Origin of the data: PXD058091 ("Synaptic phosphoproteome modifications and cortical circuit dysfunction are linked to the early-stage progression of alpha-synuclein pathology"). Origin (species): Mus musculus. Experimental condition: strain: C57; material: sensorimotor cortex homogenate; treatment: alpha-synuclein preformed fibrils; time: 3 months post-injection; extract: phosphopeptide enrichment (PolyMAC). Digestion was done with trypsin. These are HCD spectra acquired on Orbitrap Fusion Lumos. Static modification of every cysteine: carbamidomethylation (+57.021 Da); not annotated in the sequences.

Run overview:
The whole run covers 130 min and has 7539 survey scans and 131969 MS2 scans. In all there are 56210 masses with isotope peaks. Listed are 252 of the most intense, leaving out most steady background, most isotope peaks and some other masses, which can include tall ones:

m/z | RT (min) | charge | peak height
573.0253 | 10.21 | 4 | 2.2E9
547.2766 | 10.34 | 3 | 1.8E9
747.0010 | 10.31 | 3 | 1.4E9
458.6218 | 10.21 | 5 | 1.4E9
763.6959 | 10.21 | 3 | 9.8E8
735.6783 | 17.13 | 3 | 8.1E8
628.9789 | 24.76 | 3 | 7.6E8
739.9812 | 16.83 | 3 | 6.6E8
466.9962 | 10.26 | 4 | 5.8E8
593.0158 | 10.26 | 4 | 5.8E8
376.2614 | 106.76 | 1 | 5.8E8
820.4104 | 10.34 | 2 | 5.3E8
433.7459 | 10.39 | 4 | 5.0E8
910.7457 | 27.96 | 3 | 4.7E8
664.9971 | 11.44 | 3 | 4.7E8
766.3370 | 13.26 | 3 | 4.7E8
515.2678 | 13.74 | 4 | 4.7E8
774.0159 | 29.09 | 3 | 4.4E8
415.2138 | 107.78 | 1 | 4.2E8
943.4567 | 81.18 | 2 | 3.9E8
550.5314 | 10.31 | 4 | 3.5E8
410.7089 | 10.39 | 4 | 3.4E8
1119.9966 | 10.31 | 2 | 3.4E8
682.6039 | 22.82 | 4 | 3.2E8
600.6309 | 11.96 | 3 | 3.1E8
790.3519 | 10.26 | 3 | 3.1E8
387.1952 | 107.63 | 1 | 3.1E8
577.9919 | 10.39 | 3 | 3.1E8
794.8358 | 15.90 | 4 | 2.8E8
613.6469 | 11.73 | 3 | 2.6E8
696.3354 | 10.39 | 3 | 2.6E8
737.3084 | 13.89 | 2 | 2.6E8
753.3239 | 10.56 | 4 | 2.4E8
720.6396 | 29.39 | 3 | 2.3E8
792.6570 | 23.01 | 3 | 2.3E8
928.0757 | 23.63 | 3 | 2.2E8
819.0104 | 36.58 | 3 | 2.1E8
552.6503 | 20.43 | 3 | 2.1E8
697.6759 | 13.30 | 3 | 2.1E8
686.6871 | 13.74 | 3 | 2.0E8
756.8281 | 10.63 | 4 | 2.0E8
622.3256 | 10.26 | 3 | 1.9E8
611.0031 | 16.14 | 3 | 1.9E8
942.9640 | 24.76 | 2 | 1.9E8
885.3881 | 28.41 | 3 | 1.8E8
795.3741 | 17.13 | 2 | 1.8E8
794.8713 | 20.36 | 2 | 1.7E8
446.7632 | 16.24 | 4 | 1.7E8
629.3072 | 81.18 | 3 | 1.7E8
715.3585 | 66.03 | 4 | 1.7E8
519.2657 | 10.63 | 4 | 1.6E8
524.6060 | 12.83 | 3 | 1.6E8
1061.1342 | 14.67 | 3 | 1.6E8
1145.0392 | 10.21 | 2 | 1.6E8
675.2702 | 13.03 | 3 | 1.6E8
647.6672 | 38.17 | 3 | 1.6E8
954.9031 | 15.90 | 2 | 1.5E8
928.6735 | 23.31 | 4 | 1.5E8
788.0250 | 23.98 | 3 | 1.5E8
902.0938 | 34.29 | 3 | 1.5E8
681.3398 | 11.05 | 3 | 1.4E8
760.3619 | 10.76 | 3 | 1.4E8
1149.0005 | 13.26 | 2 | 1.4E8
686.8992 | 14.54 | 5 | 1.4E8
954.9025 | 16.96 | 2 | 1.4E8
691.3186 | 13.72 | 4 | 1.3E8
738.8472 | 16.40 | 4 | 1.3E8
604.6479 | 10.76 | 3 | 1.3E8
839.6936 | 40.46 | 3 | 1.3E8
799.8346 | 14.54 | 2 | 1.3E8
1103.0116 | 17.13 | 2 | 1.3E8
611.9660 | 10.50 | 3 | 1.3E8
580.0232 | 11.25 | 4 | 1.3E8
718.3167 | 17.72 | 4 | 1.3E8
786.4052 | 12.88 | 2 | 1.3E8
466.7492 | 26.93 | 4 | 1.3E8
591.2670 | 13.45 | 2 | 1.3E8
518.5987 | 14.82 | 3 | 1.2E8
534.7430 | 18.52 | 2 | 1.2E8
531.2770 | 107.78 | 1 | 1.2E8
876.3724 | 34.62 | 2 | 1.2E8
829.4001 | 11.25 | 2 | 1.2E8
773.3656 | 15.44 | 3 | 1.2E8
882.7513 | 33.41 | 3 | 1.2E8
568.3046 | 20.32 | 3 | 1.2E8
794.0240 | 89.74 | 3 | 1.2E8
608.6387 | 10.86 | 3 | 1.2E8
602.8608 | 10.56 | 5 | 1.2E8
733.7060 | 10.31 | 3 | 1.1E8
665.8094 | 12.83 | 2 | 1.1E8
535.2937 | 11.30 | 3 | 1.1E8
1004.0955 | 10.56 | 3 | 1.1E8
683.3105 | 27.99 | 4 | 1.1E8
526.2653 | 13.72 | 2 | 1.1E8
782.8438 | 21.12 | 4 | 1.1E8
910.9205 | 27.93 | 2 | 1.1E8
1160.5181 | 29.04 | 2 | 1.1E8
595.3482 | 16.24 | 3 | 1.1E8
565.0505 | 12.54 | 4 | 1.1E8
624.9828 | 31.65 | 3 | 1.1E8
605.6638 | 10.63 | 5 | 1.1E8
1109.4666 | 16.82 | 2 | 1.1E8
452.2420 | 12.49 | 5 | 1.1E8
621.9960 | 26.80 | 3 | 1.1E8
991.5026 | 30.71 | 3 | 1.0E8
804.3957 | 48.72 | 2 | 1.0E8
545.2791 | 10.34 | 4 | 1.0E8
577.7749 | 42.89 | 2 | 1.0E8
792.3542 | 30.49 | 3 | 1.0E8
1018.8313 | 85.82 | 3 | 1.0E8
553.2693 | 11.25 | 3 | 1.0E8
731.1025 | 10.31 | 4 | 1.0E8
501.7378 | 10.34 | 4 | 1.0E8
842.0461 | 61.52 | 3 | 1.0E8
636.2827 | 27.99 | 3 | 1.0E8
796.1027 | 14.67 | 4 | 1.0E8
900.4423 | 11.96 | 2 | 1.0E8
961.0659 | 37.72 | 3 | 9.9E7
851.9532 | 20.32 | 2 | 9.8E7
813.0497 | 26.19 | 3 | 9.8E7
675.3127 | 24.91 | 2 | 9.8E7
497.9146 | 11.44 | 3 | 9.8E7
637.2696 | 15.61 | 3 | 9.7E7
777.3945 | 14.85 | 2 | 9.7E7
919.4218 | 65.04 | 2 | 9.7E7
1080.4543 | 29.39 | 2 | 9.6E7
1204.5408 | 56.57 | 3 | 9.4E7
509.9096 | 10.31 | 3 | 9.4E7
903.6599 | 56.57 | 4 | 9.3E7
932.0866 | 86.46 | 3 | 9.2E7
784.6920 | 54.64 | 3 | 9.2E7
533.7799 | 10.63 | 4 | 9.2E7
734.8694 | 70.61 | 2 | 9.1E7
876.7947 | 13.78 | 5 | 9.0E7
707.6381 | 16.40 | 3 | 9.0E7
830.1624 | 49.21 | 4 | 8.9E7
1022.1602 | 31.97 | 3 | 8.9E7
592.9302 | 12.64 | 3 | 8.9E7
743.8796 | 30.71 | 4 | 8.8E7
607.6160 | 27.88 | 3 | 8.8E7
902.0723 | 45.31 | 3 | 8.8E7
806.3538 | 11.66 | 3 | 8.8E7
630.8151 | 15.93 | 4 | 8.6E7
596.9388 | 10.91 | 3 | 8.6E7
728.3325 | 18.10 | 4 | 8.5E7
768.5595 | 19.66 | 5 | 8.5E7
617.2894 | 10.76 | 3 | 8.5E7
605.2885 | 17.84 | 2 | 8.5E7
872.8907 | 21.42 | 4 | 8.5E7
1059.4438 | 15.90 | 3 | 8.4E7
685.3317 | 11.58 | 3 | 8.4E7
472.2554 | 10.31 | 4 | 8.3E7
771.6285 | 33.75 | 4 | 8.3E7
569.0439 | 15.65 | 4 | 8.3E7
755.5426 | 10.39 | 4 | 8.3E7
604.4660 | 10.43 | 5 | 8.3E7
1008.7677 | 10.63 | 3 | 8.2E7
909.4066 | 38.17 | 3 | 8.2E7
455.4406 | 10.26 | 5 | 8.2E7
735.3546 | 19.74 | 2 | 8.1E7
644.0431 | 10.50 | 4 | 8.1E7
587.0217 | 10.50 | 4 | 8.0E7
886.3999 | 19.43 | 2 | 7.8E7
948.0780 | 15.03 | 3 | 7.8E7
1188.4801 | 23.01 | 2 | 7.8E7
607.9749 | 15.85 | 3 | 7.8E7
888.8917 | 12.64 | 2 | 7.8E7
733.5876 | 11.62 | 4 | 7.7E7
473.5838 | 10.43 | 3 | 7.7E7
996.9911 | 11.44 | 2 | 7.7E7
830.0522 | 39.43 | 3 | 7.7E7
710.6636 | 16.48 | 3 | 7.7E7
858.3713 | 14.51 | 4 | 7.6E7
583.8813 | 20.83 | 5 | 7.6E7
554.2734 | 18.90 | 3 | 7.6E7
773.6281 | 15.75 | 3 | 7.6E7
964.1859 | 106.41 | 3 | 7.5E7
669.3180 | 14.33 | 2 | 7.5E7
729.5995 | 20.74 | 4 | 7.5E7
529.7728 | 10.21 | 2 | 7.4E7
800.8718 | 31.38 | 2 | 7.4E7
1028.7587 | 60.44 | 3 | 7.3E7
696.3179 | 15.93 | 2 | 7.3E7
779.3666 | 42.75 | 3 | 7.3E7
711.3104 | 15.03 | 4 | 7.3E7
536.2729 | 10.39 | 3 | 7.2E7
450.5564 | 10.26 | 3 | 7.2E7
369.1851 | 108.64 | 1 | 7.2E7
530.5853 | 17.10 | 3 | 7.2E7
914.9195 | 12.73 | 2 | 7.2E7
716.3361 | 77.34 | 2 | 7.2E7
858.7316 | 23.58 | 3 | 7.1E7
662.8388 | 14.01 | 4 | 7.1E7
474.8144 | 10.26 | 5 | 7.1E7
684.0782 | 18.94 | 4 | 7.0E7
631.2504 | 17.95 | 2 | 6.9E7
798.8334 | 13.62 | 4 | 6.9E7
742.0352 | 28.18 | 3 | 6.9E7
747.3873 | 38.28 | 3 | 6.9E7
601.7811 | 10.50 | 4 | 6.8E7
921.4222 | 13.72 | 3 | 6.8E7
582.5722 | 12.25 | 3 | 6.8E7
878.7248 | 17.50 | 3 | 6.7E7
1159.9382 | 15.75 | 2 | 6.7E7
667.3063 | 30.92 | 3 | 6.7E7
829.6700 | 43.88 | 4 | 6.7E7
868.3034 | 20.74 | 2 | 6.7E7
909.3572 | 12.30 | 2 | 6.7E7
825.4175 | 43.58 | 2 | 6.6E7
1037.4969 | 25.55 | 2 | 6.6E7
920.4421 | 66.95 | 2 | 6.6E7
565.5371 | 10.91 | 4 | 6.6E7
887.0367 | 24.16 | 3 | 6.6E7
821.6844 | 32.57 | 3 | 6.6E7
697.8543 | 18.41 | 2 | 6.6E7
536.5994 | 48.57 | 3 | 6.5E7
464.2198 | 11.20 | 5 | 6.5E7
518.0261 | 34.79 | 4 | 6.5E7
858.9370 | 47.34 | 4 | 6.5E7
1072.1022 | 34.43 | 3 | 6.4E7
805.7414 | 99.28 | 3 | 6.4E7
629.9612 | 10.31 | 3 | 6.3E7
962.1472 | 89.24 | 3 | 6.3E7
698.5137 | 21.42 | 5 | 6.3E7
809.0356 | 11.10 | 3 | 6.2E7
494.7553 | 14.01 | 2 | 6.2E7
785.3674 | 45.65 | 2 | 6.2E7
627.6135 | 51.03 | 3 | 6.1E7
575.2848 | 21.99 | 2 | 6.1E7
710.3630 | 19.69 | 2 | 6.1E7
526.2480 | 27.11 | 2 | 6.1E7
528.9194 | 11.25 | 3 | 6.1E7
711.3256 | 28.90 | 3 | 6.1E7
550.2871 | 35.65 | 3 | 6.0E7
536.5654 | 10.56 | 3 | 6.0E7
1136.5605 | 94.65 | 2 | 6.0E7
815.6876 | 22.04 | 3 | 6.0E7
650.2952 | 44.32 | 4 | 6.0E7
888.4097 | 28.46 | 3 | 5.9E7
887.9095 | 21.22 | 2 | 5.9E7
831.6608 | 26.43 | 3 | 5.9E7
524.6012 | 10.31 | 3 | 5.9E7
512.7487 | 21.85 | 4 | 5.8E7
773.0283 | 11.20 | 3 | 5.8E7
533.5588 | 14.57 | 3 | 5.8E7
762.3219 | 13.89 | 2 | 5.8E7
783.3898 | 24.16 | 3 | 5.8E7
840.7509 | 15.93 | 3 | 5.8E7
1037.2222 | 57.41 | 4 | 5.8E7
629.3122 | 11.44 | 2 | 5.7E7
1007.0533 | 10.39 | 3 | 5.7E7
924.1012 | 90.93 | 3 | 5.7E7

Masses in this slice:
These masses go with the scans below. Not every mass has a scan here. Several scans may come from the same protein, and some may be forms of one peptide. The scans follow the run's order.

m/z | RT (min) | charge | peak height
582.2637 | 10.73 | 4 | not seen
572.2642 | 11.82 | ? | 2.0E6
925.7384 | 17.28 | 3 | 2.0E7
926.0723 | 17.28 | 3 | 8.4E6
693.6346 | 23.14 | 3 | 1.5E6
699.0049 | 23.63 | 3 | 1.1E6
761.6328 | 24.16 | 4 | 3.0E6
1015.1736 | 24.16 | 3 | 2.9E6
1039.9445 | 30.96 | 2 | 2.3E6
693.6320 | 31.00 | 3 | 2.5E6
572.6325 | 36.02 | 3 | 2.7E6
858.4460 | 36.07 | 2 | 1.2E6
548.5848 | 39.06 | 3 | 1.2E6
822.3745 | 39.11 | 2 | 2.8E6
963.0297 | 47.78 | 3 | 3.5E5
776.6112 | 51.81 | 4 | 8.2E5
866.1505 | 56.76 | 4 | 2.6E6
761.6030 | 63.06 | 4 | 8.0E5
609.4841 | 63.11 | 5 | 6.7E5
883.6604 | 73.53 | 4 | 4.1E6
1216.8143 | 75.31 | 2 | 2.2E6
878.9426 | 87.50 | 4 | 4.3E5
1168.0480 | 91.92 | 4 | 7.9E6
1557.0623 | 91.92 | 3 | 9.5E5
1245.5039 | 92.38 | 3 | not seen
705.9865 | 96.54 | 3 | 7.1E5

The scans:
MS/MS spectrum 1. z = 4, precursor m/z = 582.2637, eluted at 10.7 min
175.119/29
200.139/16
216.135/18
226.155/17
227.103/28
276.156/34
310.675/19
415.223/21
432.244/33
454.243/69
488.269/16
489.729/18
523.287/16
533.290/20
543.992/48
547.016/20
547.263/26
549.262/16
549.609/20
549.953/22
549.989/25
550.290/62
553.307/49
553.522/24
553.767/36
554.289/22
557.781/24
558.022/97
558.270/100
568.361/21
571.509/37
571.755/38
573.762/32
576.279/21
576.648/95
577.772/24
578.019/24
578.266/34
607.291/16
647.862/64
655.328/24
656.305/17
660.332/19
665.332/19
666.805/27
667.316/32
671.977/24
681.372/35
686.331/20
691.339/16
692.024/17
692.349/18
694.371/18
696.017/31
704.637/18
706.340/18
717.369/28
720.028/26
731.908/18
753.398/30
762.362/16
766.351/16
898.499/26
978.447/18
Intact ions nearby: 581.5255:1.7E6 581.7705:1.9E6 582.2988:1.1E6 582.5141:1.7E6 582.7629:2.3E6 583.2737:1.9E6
What it could be:
- RPEAVQNTS(ph)VDASEDQKDEK (70%)
- RPEAVQNT(ph)SVDASEDQKDEK (20%)
The peaks do not settle the modification site.
From: cGMP-dependent 3',5'-cyclic phosphodiesterase (Pde2a, Q922S4)
Fragment matches, assuming the first:
276.16: y2+
454.24: b4+
489.73: y8++
553.31: b5+
666.81: y12-H3PO4++
681.37: b6+
762.36: y6+
978.45: y8+

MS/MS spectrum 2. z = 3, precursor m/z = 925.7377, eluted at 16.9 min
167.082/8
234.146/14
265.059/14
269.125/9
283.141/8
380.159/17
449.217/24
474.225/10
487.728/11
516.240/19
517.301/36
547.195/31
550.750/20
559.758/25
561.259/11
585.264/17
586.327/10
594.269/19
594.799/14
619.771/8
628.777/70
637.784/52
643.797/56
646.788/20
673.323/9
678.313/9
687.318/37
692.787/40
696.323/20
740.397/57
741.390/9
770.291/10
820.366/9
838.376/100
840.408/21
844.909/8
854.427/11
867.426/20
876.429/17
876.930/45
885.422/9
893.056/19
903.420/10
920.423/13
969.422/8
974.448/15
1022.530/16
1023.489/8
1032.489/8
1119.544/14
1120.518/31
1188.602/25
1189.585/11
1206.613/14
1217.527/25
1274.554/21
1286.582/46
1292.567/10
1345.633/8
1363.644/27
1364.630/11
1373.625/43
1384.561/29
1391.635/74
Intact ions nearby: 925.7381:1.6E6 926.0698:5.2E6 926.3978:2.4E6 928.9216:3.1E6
What it could be:
- GAHAHSGPTSAGSSSVPS(ph)PGQPGS(ph)PSVSK (90%)
From: Protein piccolo (Pclo, Q9QYX7)
Fragment matches:
234.15: y2+
265.06: internal PS(ph)
283.14: internal PGQ
474.23: b5+
487.73: b11++
516.24: b12++
517.30: y5+
547.20: internal PS(ph)PGQ
550.75: b13-H2O++
559.76: b13++
561.26: b6+
586.33: y6-H3PO4+
594.27: b14-H2O++
637.78: b15-H2O++
643.80: y13-H3PO4++
646.79: b15++
687.32: b16-H2O++
692.79: y13++
696.32: b16++
740.40: y8-H3PO4+
820.37: y8-H2O+
838.38: y8+
903.42: b10+
920.42: b21-H3PO4++
969.42: b21++
974.45: b11+
1022.53: y11-H3PO4+
1120.52: y11+
1274.55: b15-H2O+
1286.58: y13-H3PO4+
1292.57: b15+
1363.64: a16+
1373.63: b16-H2O+
1384.56: y13+
1391.64: b16+

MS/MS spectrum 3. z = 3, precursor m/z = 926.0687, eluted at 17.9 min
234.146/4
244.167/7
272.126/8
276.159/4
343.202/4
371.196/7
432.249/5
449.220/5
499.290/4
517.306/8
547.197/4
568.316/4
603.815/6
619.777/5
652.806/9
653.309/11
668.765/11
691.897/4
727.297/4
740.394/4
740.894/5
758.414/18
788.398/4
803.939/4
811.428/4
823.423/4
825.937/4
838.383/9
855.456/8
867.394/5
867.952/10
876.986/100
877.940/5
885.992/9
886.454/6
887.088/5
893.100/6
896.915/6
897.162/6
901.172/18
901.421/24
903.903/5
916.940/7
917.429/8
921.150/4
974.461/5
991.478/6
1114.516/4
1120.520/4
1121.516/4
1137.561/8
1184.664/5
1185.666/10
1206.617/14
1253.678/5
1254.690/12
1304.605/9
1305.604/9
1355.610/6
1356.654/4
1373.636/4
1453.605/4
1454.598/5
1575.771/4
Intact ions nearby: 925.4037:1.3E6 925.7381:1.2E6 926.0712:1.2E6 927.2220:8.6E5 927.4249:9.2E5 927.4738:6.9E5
What it could be:
- GAHAHSGPTSAGSS(ph)SVPSPGQPGS(ph)PSVSK isolated at M+1 (15%)
- GAHAHSGPTSAGS(ph)SSVPSPGQPGS(ph)PSVSK isolated at M+1 (15%)
- GAHAHSGPTSAGSSS(ph)VPSPGQPGS(ph)PSVSK isolated at M+1 (5%)
- GAHAHS(ph)GPTSAGSSSVPSPGQPGS(ph)PSVSK isolated at M+1 (5%)
The peaks do not settle the modification site.
From: Protein piccolo (Pclo, Q9QYX7), if the peptide is right
Fragment matches, assuming the first:
234.15: y2+
272.13: b6-H2O++
499.29: y5-H2O+
517.31: y5+
603.82: y13-H3PO4++
652.81: y13++
653.31: y13++ iso1
838.38: y8+
974.46: b11+
1120.52: y11+
1121.52: y11+ iso1
1206.62: y13-H3PO4+
1304.61: y13+
1305.60: y13+ iso1
1373.64: b16-H3PO4+
1453.61: b16-H2O+
1454.60: b16-H2O+ iso1

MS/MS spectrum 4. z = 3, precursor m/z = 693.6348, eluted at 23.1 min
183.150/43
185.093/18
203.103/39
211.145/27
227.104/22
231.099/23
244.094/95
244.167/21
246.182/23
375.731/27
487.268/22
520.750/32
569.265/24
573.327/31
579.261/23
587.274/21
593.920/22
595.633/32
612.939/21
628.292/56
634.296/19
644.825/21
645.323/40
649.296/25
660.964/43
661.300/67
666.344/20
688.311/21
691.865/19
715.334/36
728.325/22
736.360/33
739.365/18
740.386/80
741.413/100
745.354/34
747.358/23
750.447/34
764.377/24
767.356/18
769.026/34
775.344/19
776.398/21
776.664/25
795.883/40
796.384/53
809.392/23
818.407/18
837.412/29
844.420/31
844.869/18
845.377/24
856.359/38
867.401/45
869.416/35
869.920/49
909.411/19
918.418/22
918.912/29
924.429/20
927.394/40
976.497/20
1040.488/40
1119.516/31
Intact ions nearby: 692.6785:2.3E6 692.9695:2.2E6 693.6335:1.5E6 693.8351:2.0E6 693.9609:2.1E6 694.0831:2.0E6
What it could be:
- DQFGSS(ph)HSLPEVQQHM(ox)R (40%)
- DQFGS(ph)SHSLPEVQQHM(ox)R (25%)
- DQFGSSHS(ph)LPEVQQHM(ox)R (25%)
The peaks do not settle the modification site.
From: Protein piccolo (Pclo, Q9QYX7)
Fragment matches, assuming the first:
244.09: b2+
520.75: y8++
569.27: y4-H2O+
587.27: y4+
715.33: y5+
795.88: y14-H3PO4++
796.38: y14-H3PO4++ iso1
844.87: y14++
845.38: y14++ iso1
869.42: y15-H3PO4++
869.92: y15-H3PO4++ iso1
976.50: y8-CH4SO+

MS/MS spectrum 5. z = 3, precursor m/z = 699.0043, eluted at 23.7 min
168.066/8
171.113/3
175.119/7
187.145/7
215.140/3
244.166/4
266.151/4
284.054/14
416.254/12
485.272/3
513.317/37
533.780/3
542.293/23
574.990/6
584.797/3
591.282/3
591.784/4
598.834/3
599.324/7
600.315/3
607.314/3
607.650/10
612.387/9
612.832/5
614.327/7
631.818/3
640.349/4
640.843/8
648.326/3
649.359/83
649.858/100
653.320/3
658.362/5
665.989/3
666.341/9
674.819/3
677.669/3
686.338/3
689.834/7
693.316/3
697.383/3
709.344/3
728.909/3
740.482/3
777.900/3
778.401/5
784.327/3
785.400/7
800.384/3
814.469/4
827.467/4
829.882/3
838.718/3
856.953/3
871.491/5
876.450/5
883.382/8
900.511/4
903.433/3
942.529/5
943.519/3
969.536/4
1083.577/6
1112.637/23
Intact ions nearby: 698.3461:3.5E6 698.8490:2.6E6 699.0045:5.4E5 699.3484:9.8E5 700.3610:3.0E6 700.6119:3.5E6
What it could be: no reliable match

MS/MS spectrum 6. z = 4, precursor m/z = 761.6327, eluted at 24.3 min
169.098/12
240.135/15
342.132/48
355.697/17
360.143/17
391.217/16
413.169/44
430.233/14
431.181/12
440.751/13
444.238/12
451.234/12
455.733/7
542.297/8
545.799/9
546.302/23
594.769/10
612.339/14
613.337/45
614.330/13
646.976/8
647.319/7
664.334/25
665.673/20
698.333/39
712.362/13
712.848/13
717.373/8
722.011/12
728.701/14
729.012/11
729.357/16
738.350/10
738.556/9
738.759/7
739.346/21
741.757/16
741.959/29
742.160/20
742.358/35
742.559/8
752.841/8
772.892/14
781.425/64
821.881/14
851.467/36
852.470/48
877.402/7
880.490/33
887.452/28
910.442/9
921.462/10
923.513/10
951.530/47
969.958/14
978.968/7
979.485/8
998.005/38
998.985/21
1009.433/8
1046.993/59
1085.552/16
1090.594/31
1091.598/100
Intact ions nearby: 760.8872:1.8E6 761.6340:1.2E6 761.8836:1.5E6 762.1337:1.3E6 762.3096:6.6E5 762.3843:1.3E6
What it could be:
- KAEAAAAPAVAPGPAQPGHVS(ph)PTPATTSPGEK (90%)
From: Numb-like protein (Numbl, O08919)
Fragment matches:
240.14: internal AAP
355.70: b8++
391.22: b9++
430.23: y4+
440.75: b10++
451.23: internal PGPAQ
542.30: b6+
613.34: b7+
646.98: y19+++
698.33: y21+++
722.01: y22+++
772.89: y16-H3PO4++
781.43: b9+
821.88: y16++
877.40: y17-NH3++
880.49: b10+
887.45: y9+
951.53: b11+
969.96: y19++
998.01: y21-H3PO4++
1046.99: y21++
1085.55: y11+

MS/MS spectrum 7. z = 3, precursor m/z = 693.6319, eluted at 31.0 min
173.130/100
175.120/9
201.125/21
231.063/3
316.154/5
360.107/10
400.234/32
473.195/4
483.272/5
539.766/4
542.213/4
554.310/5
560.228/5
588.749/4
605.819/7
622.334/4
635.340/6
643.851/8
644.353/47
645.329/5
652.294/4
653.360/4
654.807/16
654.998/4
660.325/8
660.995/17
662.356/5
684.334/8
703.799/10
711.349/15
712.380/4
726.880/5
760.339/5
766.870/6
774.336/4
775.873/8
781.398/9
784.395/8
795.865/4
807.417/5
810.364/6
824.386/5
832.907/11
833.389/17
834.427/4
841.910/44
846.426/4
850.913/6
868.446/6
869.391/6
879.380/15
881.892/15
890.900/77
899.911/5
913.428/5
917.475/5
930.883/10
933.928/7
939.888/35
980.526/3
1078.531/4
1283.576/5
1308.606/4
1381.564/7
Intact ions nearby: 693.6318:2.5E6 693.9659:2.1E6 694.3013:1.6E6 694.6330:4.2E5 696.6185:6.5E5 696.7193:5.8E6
What it could be:
- SIDDEITEAKS(ph)GTAT(ph)PQR (98%)
From: 5'-AMP-activated protein kinase catalytic subunit alpha-1 (Prkaa1, Q5EG47)
Fragment matches:
173.13: a2+
175.12: y1+
201.13: b2+
231.06: internal DD
316.15: b3+
360.11: internal DDE
400.23: y3+
473.20: internal IDDE
483.27: y4-H3PO4+
539.77: y10-H3PO4++
542.21: b5-H2O+
554.31: y5-H3PO4+
560.23: b5+
588.75: y10++
652.29: y5+
654.81: y12-H3PO4++
703.80: y12++
711.35: y13-H3PO4++
712.38: y7-H3PO4+
760.34: y13++
775.87: y14-H3PO4++
810.36: y7+
833.39: y15-H3PO4++
879.38: y8-H3PO4+
890.90: y16-H3PO4++
930.88: y16-H2O++
939.89: y16++
1078.53: y10-H3PO4+
1308.61: y12-H3PO4+

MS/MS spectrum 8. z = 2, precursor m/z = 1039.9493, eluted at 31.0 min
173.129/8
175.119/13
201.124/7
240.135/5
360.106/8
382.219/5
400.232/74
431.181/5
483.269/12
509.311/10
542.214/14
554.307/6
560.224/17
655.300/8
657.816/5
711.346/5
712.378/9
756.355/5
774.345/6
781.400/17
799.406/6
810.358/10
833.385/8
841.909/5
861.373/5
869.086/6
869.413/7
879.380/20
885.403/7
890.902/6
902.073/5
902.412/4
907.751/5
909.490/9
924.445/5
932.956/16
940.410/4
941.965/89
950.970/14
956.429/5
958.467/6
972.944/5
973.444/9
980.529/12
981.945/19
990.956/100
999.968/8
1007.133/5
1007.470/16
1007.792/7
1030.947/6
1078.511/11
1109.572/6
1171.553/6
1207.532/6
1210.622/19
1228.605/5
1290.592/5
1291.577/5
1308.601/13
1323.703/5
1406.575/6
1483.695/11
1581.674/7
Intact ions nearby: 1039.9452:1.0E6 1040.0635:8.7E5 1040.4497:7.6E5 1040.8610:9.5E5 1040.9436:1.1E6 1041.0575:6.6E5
The same neutral mass as scan 7, in a different charge state and at about the same time. The peaks in common include scan 7's b2+, b5+, y1+, y3+ and y7+.
What it could be:
- SIDDEITEAKS(ph)GTAT(ph)PQR (98%)
From: 5'-AMP-activated protein kinase catalytic subunit alpha-1 (Prkaa1, Q5EG47)
Fragment matches:
173.13: a2+
175.12: y1+
201.12: b2+
360.11: internal DDE
382.22: y3-H2O+
400.23: y3+
431.18: b4+
483.27: y4-H3PO4+
542.21: b5-H2O+
554.31: y5-H3PO4+
560.22: b5+
655.30: b6-H2O+
711.35: y13-H3PO4++
712.38: y7-H3PO4+
756.36: b7-H2O+
774.35: b7+
810.36: y7+
833.39: y15-H3PO4++
879.38: y8-H3PO4+
890.90: y16-H3PO4++
956.43: b9-H2O+
990.96: precursor-H3PO4++
1007.47: y9-H3PO4+
1030.95: precursor-H2O++
1078.51: y10-H3PO4+
1171.55: b11-H3PO4+
1207.53: y11-H3PO4+
1308.60: y12-H3PO4+
1406.58: y12+
1581.67: b15-H3PO4+

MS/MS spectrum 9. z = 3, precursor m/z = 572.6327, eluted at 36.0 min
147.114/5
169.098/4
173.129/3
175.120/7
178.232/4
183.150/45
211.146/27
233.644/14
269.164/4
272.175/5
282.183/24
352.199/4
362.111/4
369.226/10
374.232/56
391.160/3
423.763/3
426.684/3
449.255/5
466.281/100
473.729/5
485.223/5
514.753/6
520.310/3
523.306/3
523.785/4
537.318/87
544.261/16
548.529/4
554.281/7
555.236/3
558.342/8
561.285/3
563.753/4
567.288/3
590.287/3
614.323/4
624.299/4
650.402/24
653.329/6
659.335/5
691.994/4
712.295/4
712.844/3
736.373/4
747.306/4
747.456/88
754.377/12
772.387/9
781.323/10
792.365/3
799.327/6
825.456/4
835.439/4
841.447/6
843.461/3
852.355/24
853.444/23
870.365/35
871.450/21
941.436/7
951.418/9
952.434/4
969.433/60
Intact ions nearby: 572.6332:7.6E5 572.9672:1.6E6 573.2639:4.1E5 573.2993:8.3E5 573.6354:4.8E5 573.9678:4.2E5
What it could be:
- KTSS(ph)LDSAVPIAPPPR (55%)
- KTS(ph)SLDSAVPIAPPPR (20%)
- KT(ph)SSLDSAVPIAPPPR (20%)
The peaks do not settle the modification site.
From: E3 ubiquitin-protein ligase SH3RF1 (Sh3rf1, Q69ZI1)
Fragment matches, assuming the first:
169.10: internal AP
175.12: y1+
183.15: internal PI-CO
211.15: internal PI
233.64: y4++
269.16: y5++
272.18: y2+
282.18: internal PIA
352.20: y3-NH3+
369.23: y3+
374.23: y7++
391.16: b7-H2O++
423.76: y8++
426.68: b8-H2O++
449.26: y4-NH3+
466.28: y4+
485.22: b9++
537.32: y5+
590.29: b11++
614.32: b6-H3PO4+
650.40: y6+
712.30: b6+
747.46: y7+
772.39: b8-H3PO4+
781.32: b7-H2O+
799.33: b7+
852.36: b8-H2O+
870.37: b8+
871.45: b9-H3PO4+
941.44: a9+
951.42: b9-H2O+
969.43: b9+

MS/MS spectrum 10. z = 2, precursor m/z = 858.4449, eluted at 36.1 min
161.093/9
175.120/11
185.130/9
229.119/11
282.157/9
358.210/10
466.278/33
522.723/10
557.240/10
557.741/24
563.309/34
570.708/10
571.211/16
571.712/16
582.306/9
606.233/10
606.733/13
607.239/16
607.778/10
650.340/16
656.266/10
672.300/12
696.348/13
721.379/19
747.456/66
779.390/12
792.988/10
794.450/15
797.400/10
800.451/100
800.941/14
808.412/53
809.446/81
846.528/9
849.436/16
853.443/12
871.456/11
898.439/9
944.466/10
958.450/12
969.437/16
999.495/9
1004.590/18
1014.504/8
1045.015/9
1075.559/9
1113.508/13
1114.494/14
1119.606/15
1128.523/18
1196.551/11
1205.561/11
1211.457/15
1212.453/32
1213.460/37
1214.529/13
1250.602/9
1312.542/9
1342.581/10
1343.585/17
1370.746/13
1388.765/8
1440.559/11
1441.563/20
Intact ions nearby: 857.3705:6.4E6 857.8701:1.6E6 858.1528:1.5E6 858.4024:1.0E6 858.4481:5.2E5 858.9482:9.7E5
What it could be:
- KTSS(ph)LDSAVPIAPPPR (45%)
- KTS(ph)SLDSAVPIAPPPR (40%)
- KT(ph)SSLDSAVPIAPPPR (5%)
The peaks do not settle the modification site.
From: E3 ubiquitin-protein ligase SH3RF1 (Sh3rf1, Q69ZI1)
Fragment matches, assuming the first:
175.12: y1+
466.28: y4+
747.46: y7+
809.45: precursor-H3PO4++
846.53: y8+
849.44: precursor-H2O++
871.46: b9-H3PO4+
969.44: b9+
1004.59: y10+
1119.61: y11+
1250.60: b12+
1388.77: y14-H3PO4+

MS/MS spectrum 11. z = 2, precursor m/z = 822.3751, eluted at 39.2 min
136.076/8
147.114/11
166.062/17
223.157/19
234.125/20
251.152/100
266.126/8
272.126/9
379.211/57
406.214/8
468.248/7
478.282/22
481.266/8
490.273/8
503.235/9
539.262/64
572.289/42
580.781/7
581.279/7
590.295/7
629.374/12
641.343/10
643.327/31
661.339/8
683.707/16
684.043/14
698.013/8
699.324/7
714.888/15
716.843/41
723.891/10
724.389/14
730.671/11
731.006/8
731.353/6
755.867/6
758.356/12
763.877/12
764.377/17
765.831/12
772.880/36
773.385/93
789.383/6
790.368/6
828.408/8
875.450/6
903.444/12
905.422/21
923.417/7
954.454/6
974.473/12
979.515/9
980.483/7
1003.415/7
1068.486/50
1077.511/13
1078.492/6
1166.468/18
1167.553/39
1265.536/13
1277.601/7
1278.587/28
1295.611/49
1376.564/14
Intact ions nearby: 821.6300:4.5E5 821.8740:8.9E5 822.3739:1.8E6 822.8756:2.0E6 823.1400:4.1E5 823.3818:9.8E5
What it could be:
- LHQVYFDAPS(ph)CVK (99%)
From: Synaptophysin (Syp, Q62277)
Fragment matches:
136.08: Y immonium
147.11: y1+
223.16: a2+
251.15: b2+
266.13: internal HQ
379.21: b3+
406.21: y3+
478.28: b4+
572.29: y5-H3PO4+
641.34: b5+
643.33: y6-H3PO4+
716.84: y12-H3PO4++
758.36: y7-H3PO4+
765.83: y12++
773.39: precursor-H3PO4++
875.45: a7+
903.44: b7+
905.42: y8-H3PO4+
974.47: b8+
1068.49: y9-H3PO4+
1166.47: y9+
1167.55: y10-H3PO4+
1265.54: y10+
1295.61: y11-H3PO4+
1376.56: y11-NH3+

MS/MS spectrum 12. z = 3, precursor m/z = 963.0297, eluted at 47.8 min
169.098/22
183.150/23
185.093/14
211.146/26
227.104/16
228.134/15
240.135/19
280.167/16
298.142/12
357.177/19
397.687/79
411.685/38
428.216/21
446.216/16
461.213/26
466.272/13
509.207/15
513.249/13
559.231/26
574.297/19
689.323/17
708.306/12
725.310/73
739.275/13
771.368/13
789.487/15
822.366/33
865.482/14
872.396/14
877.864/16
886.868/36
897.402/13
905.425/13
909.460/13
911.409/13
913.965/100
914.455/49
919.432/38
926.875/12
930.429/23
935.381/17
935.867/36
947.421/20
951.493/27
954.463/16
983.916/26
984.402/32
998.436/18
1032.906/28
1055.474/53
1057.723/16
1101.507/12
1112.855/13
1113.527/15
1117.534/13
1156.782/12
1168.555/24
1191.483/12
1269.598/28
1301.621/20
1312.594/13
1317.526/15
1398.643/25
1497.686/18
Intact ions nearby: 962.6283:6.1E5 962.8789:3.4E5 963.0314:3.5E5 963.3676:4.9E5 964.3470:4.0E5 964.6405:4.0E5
What it could be:
- (ac)-MDRNPS(ph)PPPPTCGS(ph)EDEEDLGGGDR (95%)
From: Protein SAAL1 (Saal1, Q9D2C2)
Fragment matches:
228.13: internal LGG
411.69: b7-H3PO4++
461.21: y5+
509.21: b8++
559.23: b4+
574.30: y6+
689.32: y7+
725.31: b6-H3PO4+
739.28: y14-H3PO4++
822.37: b7-H3PO4+
886.87: y17-H3PO4++
935.38: y18-H3PO4++
947.42: y9+
983.92: y19-H3PO4++
1032.91: y19++
1113.53: b10-H3PO4+
1191.48: y11+
1317.53: y13-H3PO4+

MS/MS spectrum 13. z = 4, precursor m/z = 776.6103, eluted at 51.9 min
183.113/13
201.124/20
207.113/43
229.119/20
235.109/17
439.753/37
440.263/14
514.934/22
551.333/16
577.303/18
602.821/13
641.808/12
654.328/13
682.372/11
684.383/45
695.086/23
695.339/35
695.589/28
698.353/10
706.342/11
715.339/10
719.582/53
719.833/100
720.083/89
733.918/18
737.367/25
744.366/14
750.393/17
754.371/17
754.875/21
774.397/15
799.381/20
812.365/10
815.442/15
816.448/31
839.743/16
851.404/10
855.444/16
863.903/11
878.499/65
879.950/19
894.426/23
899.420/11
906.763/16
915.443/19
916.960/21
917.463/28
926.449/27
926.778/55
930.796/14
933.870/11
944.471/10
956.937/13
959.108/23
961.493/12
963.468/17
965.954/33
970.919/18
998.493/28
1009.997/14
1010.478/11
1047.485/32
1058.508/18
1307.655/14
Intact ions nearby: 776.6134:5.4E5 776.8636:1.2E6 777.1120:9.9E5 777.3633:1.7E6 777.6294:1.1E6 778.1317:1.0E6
What it could be:
- LDPYDSS(ph)EDDKEYVGFATLPNQVHRK (15%)
- LDPYDS(ph)SEDDKEYVGFATLPNQVHRK (15%)
- LDPY(ph)DSSEDDKEYVGFATLPNQVHRK (15%)
- LDPYDSSEDDKEY(ph)VGFATLPNQVHRK (10%)
The peaks do not settle the modification site.
From: Septin-4 (Septin4, P28661), if the peptide is right
Fragment matches, assuming the first:
201.12: a2+
229.12: b2+
439.75: y7++
684.38: y12++
719.58: y24++++
719.83: y24++++ iso1
720.08: y24++++ iso2
733.92: y13++
815.44: y14++
878.50: y7+
959.11: y24+++

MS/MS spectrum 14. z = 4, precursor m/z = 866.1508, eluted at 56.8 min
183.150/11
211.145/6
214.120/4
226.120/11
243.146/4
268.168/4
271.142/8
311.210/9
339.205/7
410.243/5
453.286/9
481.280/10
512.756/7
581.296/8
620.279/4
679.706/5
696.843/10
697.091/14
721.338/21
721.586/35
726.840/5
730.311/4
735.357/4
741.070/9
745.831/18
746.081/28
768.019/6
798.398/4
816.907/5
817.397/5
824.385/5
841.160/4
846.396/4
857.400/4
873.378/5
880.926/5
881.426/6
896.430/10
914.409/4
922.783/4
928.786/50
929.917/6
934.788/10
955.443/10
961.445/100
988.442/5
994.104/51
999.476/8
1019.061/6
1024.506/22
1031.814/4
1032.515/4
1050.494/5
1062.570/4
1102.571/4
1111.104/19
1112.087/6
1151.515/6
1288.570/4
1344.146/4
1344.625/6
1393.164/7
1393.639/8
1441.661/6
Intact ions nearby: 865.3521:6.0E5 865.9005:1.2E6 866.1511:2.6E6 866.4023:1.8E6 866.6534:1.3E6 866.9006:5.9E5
What it could be:
- AAAGPLPPISADTRDQFGS(ph)S(ph)HSLPEVQQHMR isolated at M+1 (10%)
- AAAGPLPPISADTRDQFGS(ph)SHS(ph)LPEVQQHMR isolated at M+1 (10%)
- AAAGPLPPISADTRDQFGSS(ph)HS(ph)LPEVQQHMR isolated at M+1 (10%)
- AAAGPLPPISADT(ph)RDQFGSSHS(ph)LPEVQQHMR isolated at M+1 (5%)
The peaks do not settle the modification site.
From: Protein piccolo (Pclo, Q9QYX7), if the peptide is right
Fragment matches, assuming the first:
214.12: b3+
243.15: a4+
271.14: b4+
453.29: a6+
481.28: b6+
512.76: y8++
994.10: y25+++
1024.51: y8+
1151.52: y19-H3PO4++
1441.66: y25-H3PO4++

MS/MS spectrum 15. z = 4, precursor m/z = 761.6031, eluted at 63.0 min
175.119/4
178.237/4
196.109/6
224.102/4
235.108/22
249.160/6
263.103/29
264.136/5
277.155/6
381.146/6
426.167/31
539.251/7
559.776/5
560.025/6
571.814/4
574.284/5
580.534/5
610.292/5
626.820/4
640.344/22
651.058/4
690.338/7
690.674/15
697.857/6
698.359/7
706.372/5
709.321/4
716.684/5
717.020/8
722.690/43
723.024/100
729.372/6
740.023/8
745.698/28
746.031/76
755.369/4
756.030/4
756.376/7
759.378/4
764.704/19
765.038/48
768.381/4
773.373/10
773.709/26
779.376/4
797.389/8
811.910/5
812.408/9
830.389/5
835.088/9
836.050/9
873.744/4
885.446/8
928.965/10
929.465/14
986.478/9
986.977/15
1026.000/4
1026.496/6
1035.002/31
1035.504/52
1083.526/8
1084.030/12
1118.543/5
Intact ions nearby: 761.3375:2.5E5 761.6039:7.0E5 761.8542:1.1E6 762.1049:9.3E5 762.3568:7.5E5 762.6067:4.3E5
What it could be:
- DFYLATS(ph)PPDSFLDDHHLTRPHPER (90%)
- DFYLAT(ph)SPPDSFLDDHHLTRPHPER (10%)
The peaks do not settle the modification site.
From: 5'-AMP-activated protein kinase catalytic subunit alpha-1 (Prkaa1, Q5EG47)
Fragment matches, assuming the first:
175.12: y1+
235.11: a2+
263.10: b2+
426.17: b3+
539.25: b4+
571.81: y9++
610.29: b5+
640.34: y10++
690.34: y17+++
690.67: y17+++ iso1
697.86: y11++
698.36: y11++ iso1
722.69: y18+++
723.02: y18+++ iso1
755.37: y12++
811.91: y13++
812.41: y13++ iso1
836.05: b21+++
885.45: y14++
928.97: y15++
929.47: y15++ iso1
986.48: y16++
986.98: y16++ iso1
1026.00: y17-H2O++
1026.50: y17-NH3++
1035.00: y17++
1035.50: y17++ iso1
1083.53: y18++
1084.03: y18++ iso1

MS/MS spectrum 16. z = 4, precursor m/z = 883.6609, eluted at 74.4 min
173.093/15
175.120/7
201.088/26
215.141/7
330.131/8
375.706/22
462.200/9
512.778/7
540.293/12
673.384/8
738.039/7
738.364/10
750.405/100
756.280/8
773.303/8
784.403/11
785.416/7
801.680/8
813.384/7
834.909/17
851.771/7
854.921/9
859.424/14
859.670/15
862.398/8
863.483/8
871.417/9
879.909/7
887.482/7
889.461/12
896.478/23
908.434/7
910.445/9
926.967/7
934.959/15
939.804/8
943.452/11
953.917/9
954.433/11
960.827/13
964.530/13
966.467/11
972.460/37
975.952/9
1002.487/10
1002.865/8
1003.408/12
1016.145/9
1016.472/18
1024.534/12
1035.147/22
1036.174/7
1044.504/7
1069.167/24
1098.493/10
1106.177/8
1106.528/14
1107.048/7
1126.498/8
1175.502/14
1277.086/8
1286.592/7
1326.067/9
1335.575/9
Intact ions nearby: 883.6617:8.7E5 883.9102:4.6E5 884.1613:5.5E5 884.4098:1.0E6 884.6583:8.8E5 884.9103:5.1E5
What it could be:
- SPWGKLDPYDSSEDDKEY(ph)VGFATLPNQVHR isolated at M+1 (20%)
- SPWGKLDPYDS(ph)SEDDKEYVGFATLPNQVHR isolated at M+1 (10%)
- SPWGKLDPYDSS(ph)EDDKEYVGFATLPNQVHR isolated at M+1 (10%)
- SPWGKLDPY(ph)DSSEDDKEYVGFATLPNQVHR isolated at M+1 (10%)
The peaks do not settle the modification site.
From: Septin-4 (Septin4, P28661), if the peptide is right
Fragment matches, assuming the first:
175.12: y1+
375.71: y6++
750.41: y6+
784.40: b7+
863.48: y7+
964.53: y8+
1035.15: y26+++
1326.07: b23-NH3++

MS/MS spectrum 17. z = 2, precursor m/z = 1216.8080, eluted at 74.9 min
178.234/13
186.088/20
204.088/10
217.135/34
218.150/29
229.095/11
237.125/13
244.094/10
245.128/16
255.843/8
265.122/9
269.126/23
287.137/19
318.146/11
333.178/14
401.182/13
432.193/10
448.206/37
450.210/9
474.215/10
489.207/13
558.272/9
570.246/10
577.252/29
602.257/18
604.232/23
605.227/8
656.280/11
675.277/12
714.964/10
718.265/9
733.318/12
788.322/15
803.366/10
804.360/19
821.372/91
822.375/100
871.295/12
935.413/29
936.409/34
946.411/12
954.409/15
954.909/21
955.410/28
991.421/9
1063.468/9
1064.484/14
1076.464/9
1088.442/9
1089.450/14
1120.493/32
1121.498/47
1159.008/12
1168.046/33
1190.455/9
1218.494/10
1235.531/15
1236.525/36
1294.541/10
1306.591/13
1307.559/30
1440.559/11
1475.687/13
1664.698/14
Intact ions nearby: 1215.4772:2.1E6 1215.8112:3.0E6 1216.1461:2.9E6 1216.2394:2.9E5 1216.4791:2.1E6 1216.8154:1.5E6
What it could be: no peptide assigned

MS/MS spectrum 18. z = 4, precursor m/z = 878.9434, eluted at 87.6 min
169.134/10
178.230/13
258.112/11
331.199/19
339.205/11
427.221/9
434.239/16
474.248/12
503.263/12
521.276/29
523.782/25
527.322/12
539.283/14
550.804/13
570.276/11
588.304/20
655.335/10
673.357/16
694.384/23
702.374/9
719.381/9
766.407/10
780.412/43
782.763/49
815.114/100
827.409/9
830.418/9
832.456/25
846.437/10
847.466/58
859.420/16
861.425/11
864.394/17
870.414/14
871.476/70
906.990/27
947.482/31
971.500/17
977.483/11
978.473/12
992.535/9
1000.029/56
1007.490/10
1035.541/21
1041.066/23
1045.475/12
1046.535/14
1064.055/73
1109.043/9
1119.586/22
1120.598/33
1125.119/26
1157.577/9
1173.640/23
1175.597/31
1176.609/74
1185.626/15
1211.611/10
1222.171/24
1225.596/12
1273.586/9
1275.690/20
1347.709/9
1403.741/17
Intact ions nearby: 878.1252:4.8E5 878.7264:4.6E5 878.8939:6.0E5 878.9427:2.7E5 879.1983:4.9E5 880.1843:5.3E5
What it could be:
- VS(ph)PPASPTLDVELGAGEAPLQGAVGPELPLGGSHGR (60%)
- VSPPAS(ph)PTLDVELGAGEAPLQGAVGPELPLGGSHGR (25%)
- VSPPASPT(ph)LDVELGAGEAPLQGAVGPELPLGGSHGR (15%)
The peaks do not settle the modification site.
From: E3 ubiquitin-protein ligase SH3RF1 (Sh3rf1, Q69ZI1)
Fragment matches, assuming the first:
258.11: internal AGE
339.21: internal PLQ
427.22: internal PTLD
434.24: b5-H3PO4+
503.26: y10-NH3++
521.28: b6-H3PO4+
570.28: y6+
655.34: internal PTLDVE
702.37: y15++
719.38: b8-H3PO4+
766.41: y16++
780.41: y8+
832.46: b9-H3PO4+
871.48: y18++
906.99: y19++
947.48: b10-H3PO4+
971.50: y20++
1000.03: y21++
1035.54: y22++
1045.48: b10+
1064.06: y23++
1119.59: y11+
1120.60: y24++
1175.60: b12-H3PO4+
1176.61: y12+
1273.59: b12+
1275.69: y13+
1403.74: y15+

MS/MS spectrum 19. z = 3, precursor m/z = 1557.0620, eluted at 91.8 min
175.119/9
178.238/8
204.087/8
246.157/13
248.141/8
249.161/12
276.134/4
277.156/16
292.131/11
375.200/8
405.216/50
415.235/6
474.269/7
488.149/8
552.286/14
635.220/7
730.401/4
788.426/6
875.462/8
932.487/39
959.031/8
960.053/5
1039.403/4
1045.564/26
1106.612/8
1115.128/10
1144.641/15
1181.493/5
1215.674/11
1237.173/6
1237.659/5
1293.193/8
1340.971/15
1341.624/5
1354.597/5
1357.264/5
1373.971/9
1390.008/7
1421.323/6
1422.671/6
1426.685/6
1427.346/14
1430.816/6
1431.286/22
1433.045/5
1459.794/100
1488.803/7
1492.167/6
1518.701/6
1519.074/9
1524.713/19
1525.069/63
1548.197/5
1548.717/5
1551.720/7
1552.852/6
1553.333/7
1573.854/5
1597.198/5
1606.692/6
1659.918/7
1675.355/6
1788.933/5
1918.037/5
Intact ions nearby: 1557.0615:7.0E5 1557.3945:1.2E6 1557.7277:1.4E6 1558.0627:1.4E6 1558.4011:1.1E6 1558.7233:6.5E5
What it could be:
- IYQFPDCDS(ph)DEDEDFKLQDQALKESIPFAVIGSNTVVEAR (99%)
From: Septin-4 (Septin4, P28661)
Fragment matches:
175.12: y1+
246.16: y2+
248.14: internal QF-CO
249.16: a2+
276.13: internal QF
277.16: b2+
292.13: internal YQ
375.20: y3+
405.22: b3+
415.24: internal PFAV
474.27: y4+
488.15: internal PDCD
552.29: b4+
730.40: y14++
788.43: y7+
875.46: y8+
932.49: y9+
959.03: y18++
1045.56: y10+
1106.61: y21-NH3++
1115.13: y21++
1144.64: y11+
1215.67: y12+
1293.19: y24++
1357.26: y25++
1459.79: y14+
1659.92: y16+
1788.93: y17+

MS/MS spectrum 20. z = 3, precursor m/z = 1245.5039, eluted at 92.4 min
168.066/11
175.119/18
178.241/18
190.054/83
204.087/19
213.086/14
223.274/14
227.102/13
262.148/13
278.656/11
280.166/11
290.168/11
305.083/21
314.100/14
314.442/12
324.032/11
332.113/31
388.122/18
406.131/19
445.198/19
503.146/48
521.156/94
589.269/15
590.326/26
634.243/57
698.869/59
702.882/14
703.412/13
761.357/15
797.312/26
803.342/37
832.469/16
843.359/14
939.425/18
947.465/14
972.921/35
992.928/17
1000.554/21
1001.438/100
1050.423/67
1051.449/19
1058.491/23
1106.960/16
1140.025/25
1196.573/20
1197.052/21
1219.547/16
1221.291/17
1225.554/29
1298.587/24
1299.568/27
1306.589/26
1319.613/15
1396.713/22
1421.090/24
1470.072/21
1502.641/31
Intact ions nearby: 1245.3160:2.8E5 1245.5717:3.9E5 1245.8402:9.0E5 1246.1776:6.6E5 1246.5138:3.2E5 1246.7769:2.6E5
What it could be:
- (ac)-M(ox)DTDLYDEFGNYIGPELDS(ph)DEDDDELGRETK (99%)
From: 116 kDa U5 small nuclear ribonucleoprotein component (Eftud2, O08810)
Fragment matches:
190.05: b1+
227.10: internal PE
305.08: b2+
314.10: internal DTD-H2O
332.11: internal DTD
388.12: b3-H2O+
406.13: b3+
445.20: internal DTDL
503.15: b4-H2O+
521.16: b4+
589.27: y10++
590.33: y5+
634.24: b5+
703.41: y6+
797.31: b6+
803.34: y14-H3PO4++
832.47: y7+
947.47: y8+
972.92: y17-H3PO4++
1001.44: y18-H3PO4++
1050.42: y18++
1106.96: y19++
1298.59: y23-H3PO4++
1306.59: y11+

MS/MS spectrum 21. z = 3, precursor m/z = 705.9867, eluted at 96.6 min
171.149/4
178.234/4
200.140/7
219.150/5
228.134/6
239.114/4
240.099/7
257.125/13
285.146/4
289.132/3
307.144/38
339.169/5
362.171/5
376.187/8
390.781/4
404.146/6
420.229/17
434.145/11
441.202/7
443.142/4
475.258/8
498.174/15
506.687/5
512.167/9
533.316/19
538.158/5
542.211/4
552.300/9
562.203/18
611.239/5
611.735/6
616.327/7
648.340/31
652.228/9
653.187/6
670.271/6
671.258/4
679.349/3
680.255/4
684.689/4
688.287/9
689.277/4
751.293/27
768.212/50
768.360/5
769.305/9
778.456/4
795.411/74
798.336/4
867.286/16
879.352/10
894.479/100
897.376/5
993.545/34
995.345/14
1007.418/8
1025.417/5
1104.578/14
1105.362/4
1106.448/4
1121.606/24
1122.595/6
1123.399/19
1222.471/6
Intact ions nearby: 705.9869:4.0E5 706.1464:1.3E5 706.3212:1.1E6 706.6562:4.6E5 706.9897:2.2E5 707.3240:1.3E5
What it could be:
- ASS(ph)PDDDVQQVVFDLICK (75%)
- AS(ph)SPDDDVQQVVFDLICK (20%)
The peaks do not settle the modification site.
From: Protein DOP1A (Dop1a, Q8BL99)
Fragment matches, assuming the first:
200.14: internal VQ-CO
228.13: internal VQ
257.13: internal QQ
289.13: y2-H2O+
307.14: y2+
362.17: internal VFD
376.19: internal FDL
420.23: y3+
443.14: internal PDDD
475.26: internal VFDL
533.32: y4+
538.16: b5+
542.21: internal PDDDV
552.30: y9-H2O++
616.33: y10-H2O++
648.34: y5+
653.19: b6+
670.27: internal PDDDVQ
768.21: b7+
769.31: b8-H3PO4+
795.41: y6+
867.29: b8+
894.48: y7+
897.38: b9-H3PO4+
993.55: y8+
995.35: b9+
1025.42: b10-H3PO4+
1104.58: y9-NH3+
1121.61: y9+
1123.40: b10+
1222.47: b11+

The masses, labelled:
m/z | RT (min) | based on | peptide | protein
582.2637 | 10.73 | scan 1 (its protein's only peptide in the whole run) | RPEAVQNTS(ph)VDASEDQKDEK (site uncertain) | Pde2a (rests on one peptide)
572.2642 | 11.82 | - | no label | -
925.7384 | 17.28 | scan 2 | GAHAHSGPTSAGSSSVPS(ph)PGQPGS(ph)PSVSK | Pclo
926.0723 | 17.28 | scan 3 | GAHAHSGPTSAGSS(ph)SVPSPGQPGS(ph)PSVSK isolated at M+1 (only a guess) | Pclo, if the peptide is right
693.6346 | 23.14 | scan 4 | DQFGSS(ph)HSLPEVQQHM(ox)R (site uncertain) | Pclo
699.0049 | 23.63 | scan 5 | no label | -
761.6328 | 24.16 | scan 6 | KAEAAAAPAVAPGPAQPGHVS(ph)PTPATTSPGEK | Numbl
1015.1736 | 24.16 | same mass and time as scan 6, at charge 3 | KAEAAAAPAVAPGPAQPGHVS(ph)PTPATTSPGEK | Numbl
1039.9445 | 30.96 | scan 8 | SIDDEITEAKS(ph)GTAT(ph)PQR | Prkaa1
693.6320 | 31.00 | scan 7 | SIDDEITEAKS(ph)GTAT(ph)PQR | Prkaa1
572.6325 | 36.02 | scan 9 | KTSS(ph)LDSAVPIAPPPR (site uncertain) | Sh3rf1
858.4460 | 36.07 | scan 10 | KTSS(ph)LDSAVPIAPPPR (site uncertain) | Sh3rf1
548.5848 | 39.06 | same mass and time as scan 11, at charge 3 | LHQVYFDAPS(ph)CVK | Syp
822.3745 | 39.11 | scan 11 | LHQVYFDAPS(ph)CVK | Syp
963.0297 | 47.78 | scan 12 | (ac)-MDRNPS(ph)PPPPTCGS(ph)EDEEDLGGGDR | Saal1
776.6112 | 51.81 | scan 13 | LDPYDSS(ph)EDDKEYVGFATLPNQVHRK (only a guess) | Septin4, if the peptide is right
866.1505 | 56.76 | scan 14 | AAAGPLPPISADTRDQFGS(ph)S(ph)HSLPEVQQHMR isolated at M+1 (only a guess) | Pclo, if the peptide is right
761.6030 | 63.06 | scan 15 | DFYLATS(ph)PPDSFLDDHHLTRPHPER (site uncertain) | Prkaa1
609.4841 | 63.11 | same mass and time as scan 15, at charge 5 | DFYLATS(ph)PPDSFLDDHHLTRPHPER (site uncertain) | Prkaa1
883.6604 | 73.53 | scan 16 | SPWGKLDPYDSSEDDKEY(ph)VGFATLPNQVHR isolated at M+1 (only a guess) | Septin4, if the peptide is right
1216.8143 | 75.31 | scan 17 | no label | -
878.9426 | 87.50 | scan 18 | VS(ph)PPASPTLDVELGAGEAPLQGAVGPELPLGGSHGR (site uncertain) | Sh3rf1
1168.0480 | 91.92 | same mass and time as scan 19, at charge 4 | IYQFPDCDS(ph)DEDEDFKLQDQALKESIPFAVIGSNTVVEAR | Septin4
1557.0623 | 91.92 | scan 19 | IYQFPDCDS(ph)DEDEDFKLQDQALKESIPFAVIGSNTVVEAR | Septin4
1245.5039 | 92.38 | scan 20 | (ac)-M(ox)DTDLYDEFGNYIGPELDS(ph)DEDDDELGRETK | Eftud2
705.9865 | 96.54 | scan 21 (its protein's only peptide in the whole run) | ASS(ph)PDDDVQQVVFDLICK (site uncertain) | Dop1a (rests on one peptide)

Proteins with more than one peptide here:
- Scans 2 and 4: 2 peptides of Protein piccolo (Pclo, Q9QYX7). These scans cover residues 4318-4334 and 4575-4603 of its 5068 residues. Scans 3 and 14 may belong here too.
- Scans 7, 8 and 15: 2 peptides of 5'-AMP-activated protein kinase catalytic subunit alpha-1 (Prkaa1, Q5EG47). These scans cover residues 350-374 and 476-493 of its 559 residues.
- Scans 9, 10 and 18: 2 peptides of E3 ubiquitin-protein ligase SH3RF1 (Sh3rf1, Q69ZI1). These scans cover residues 740-775 and 802-817 of its 892 residues.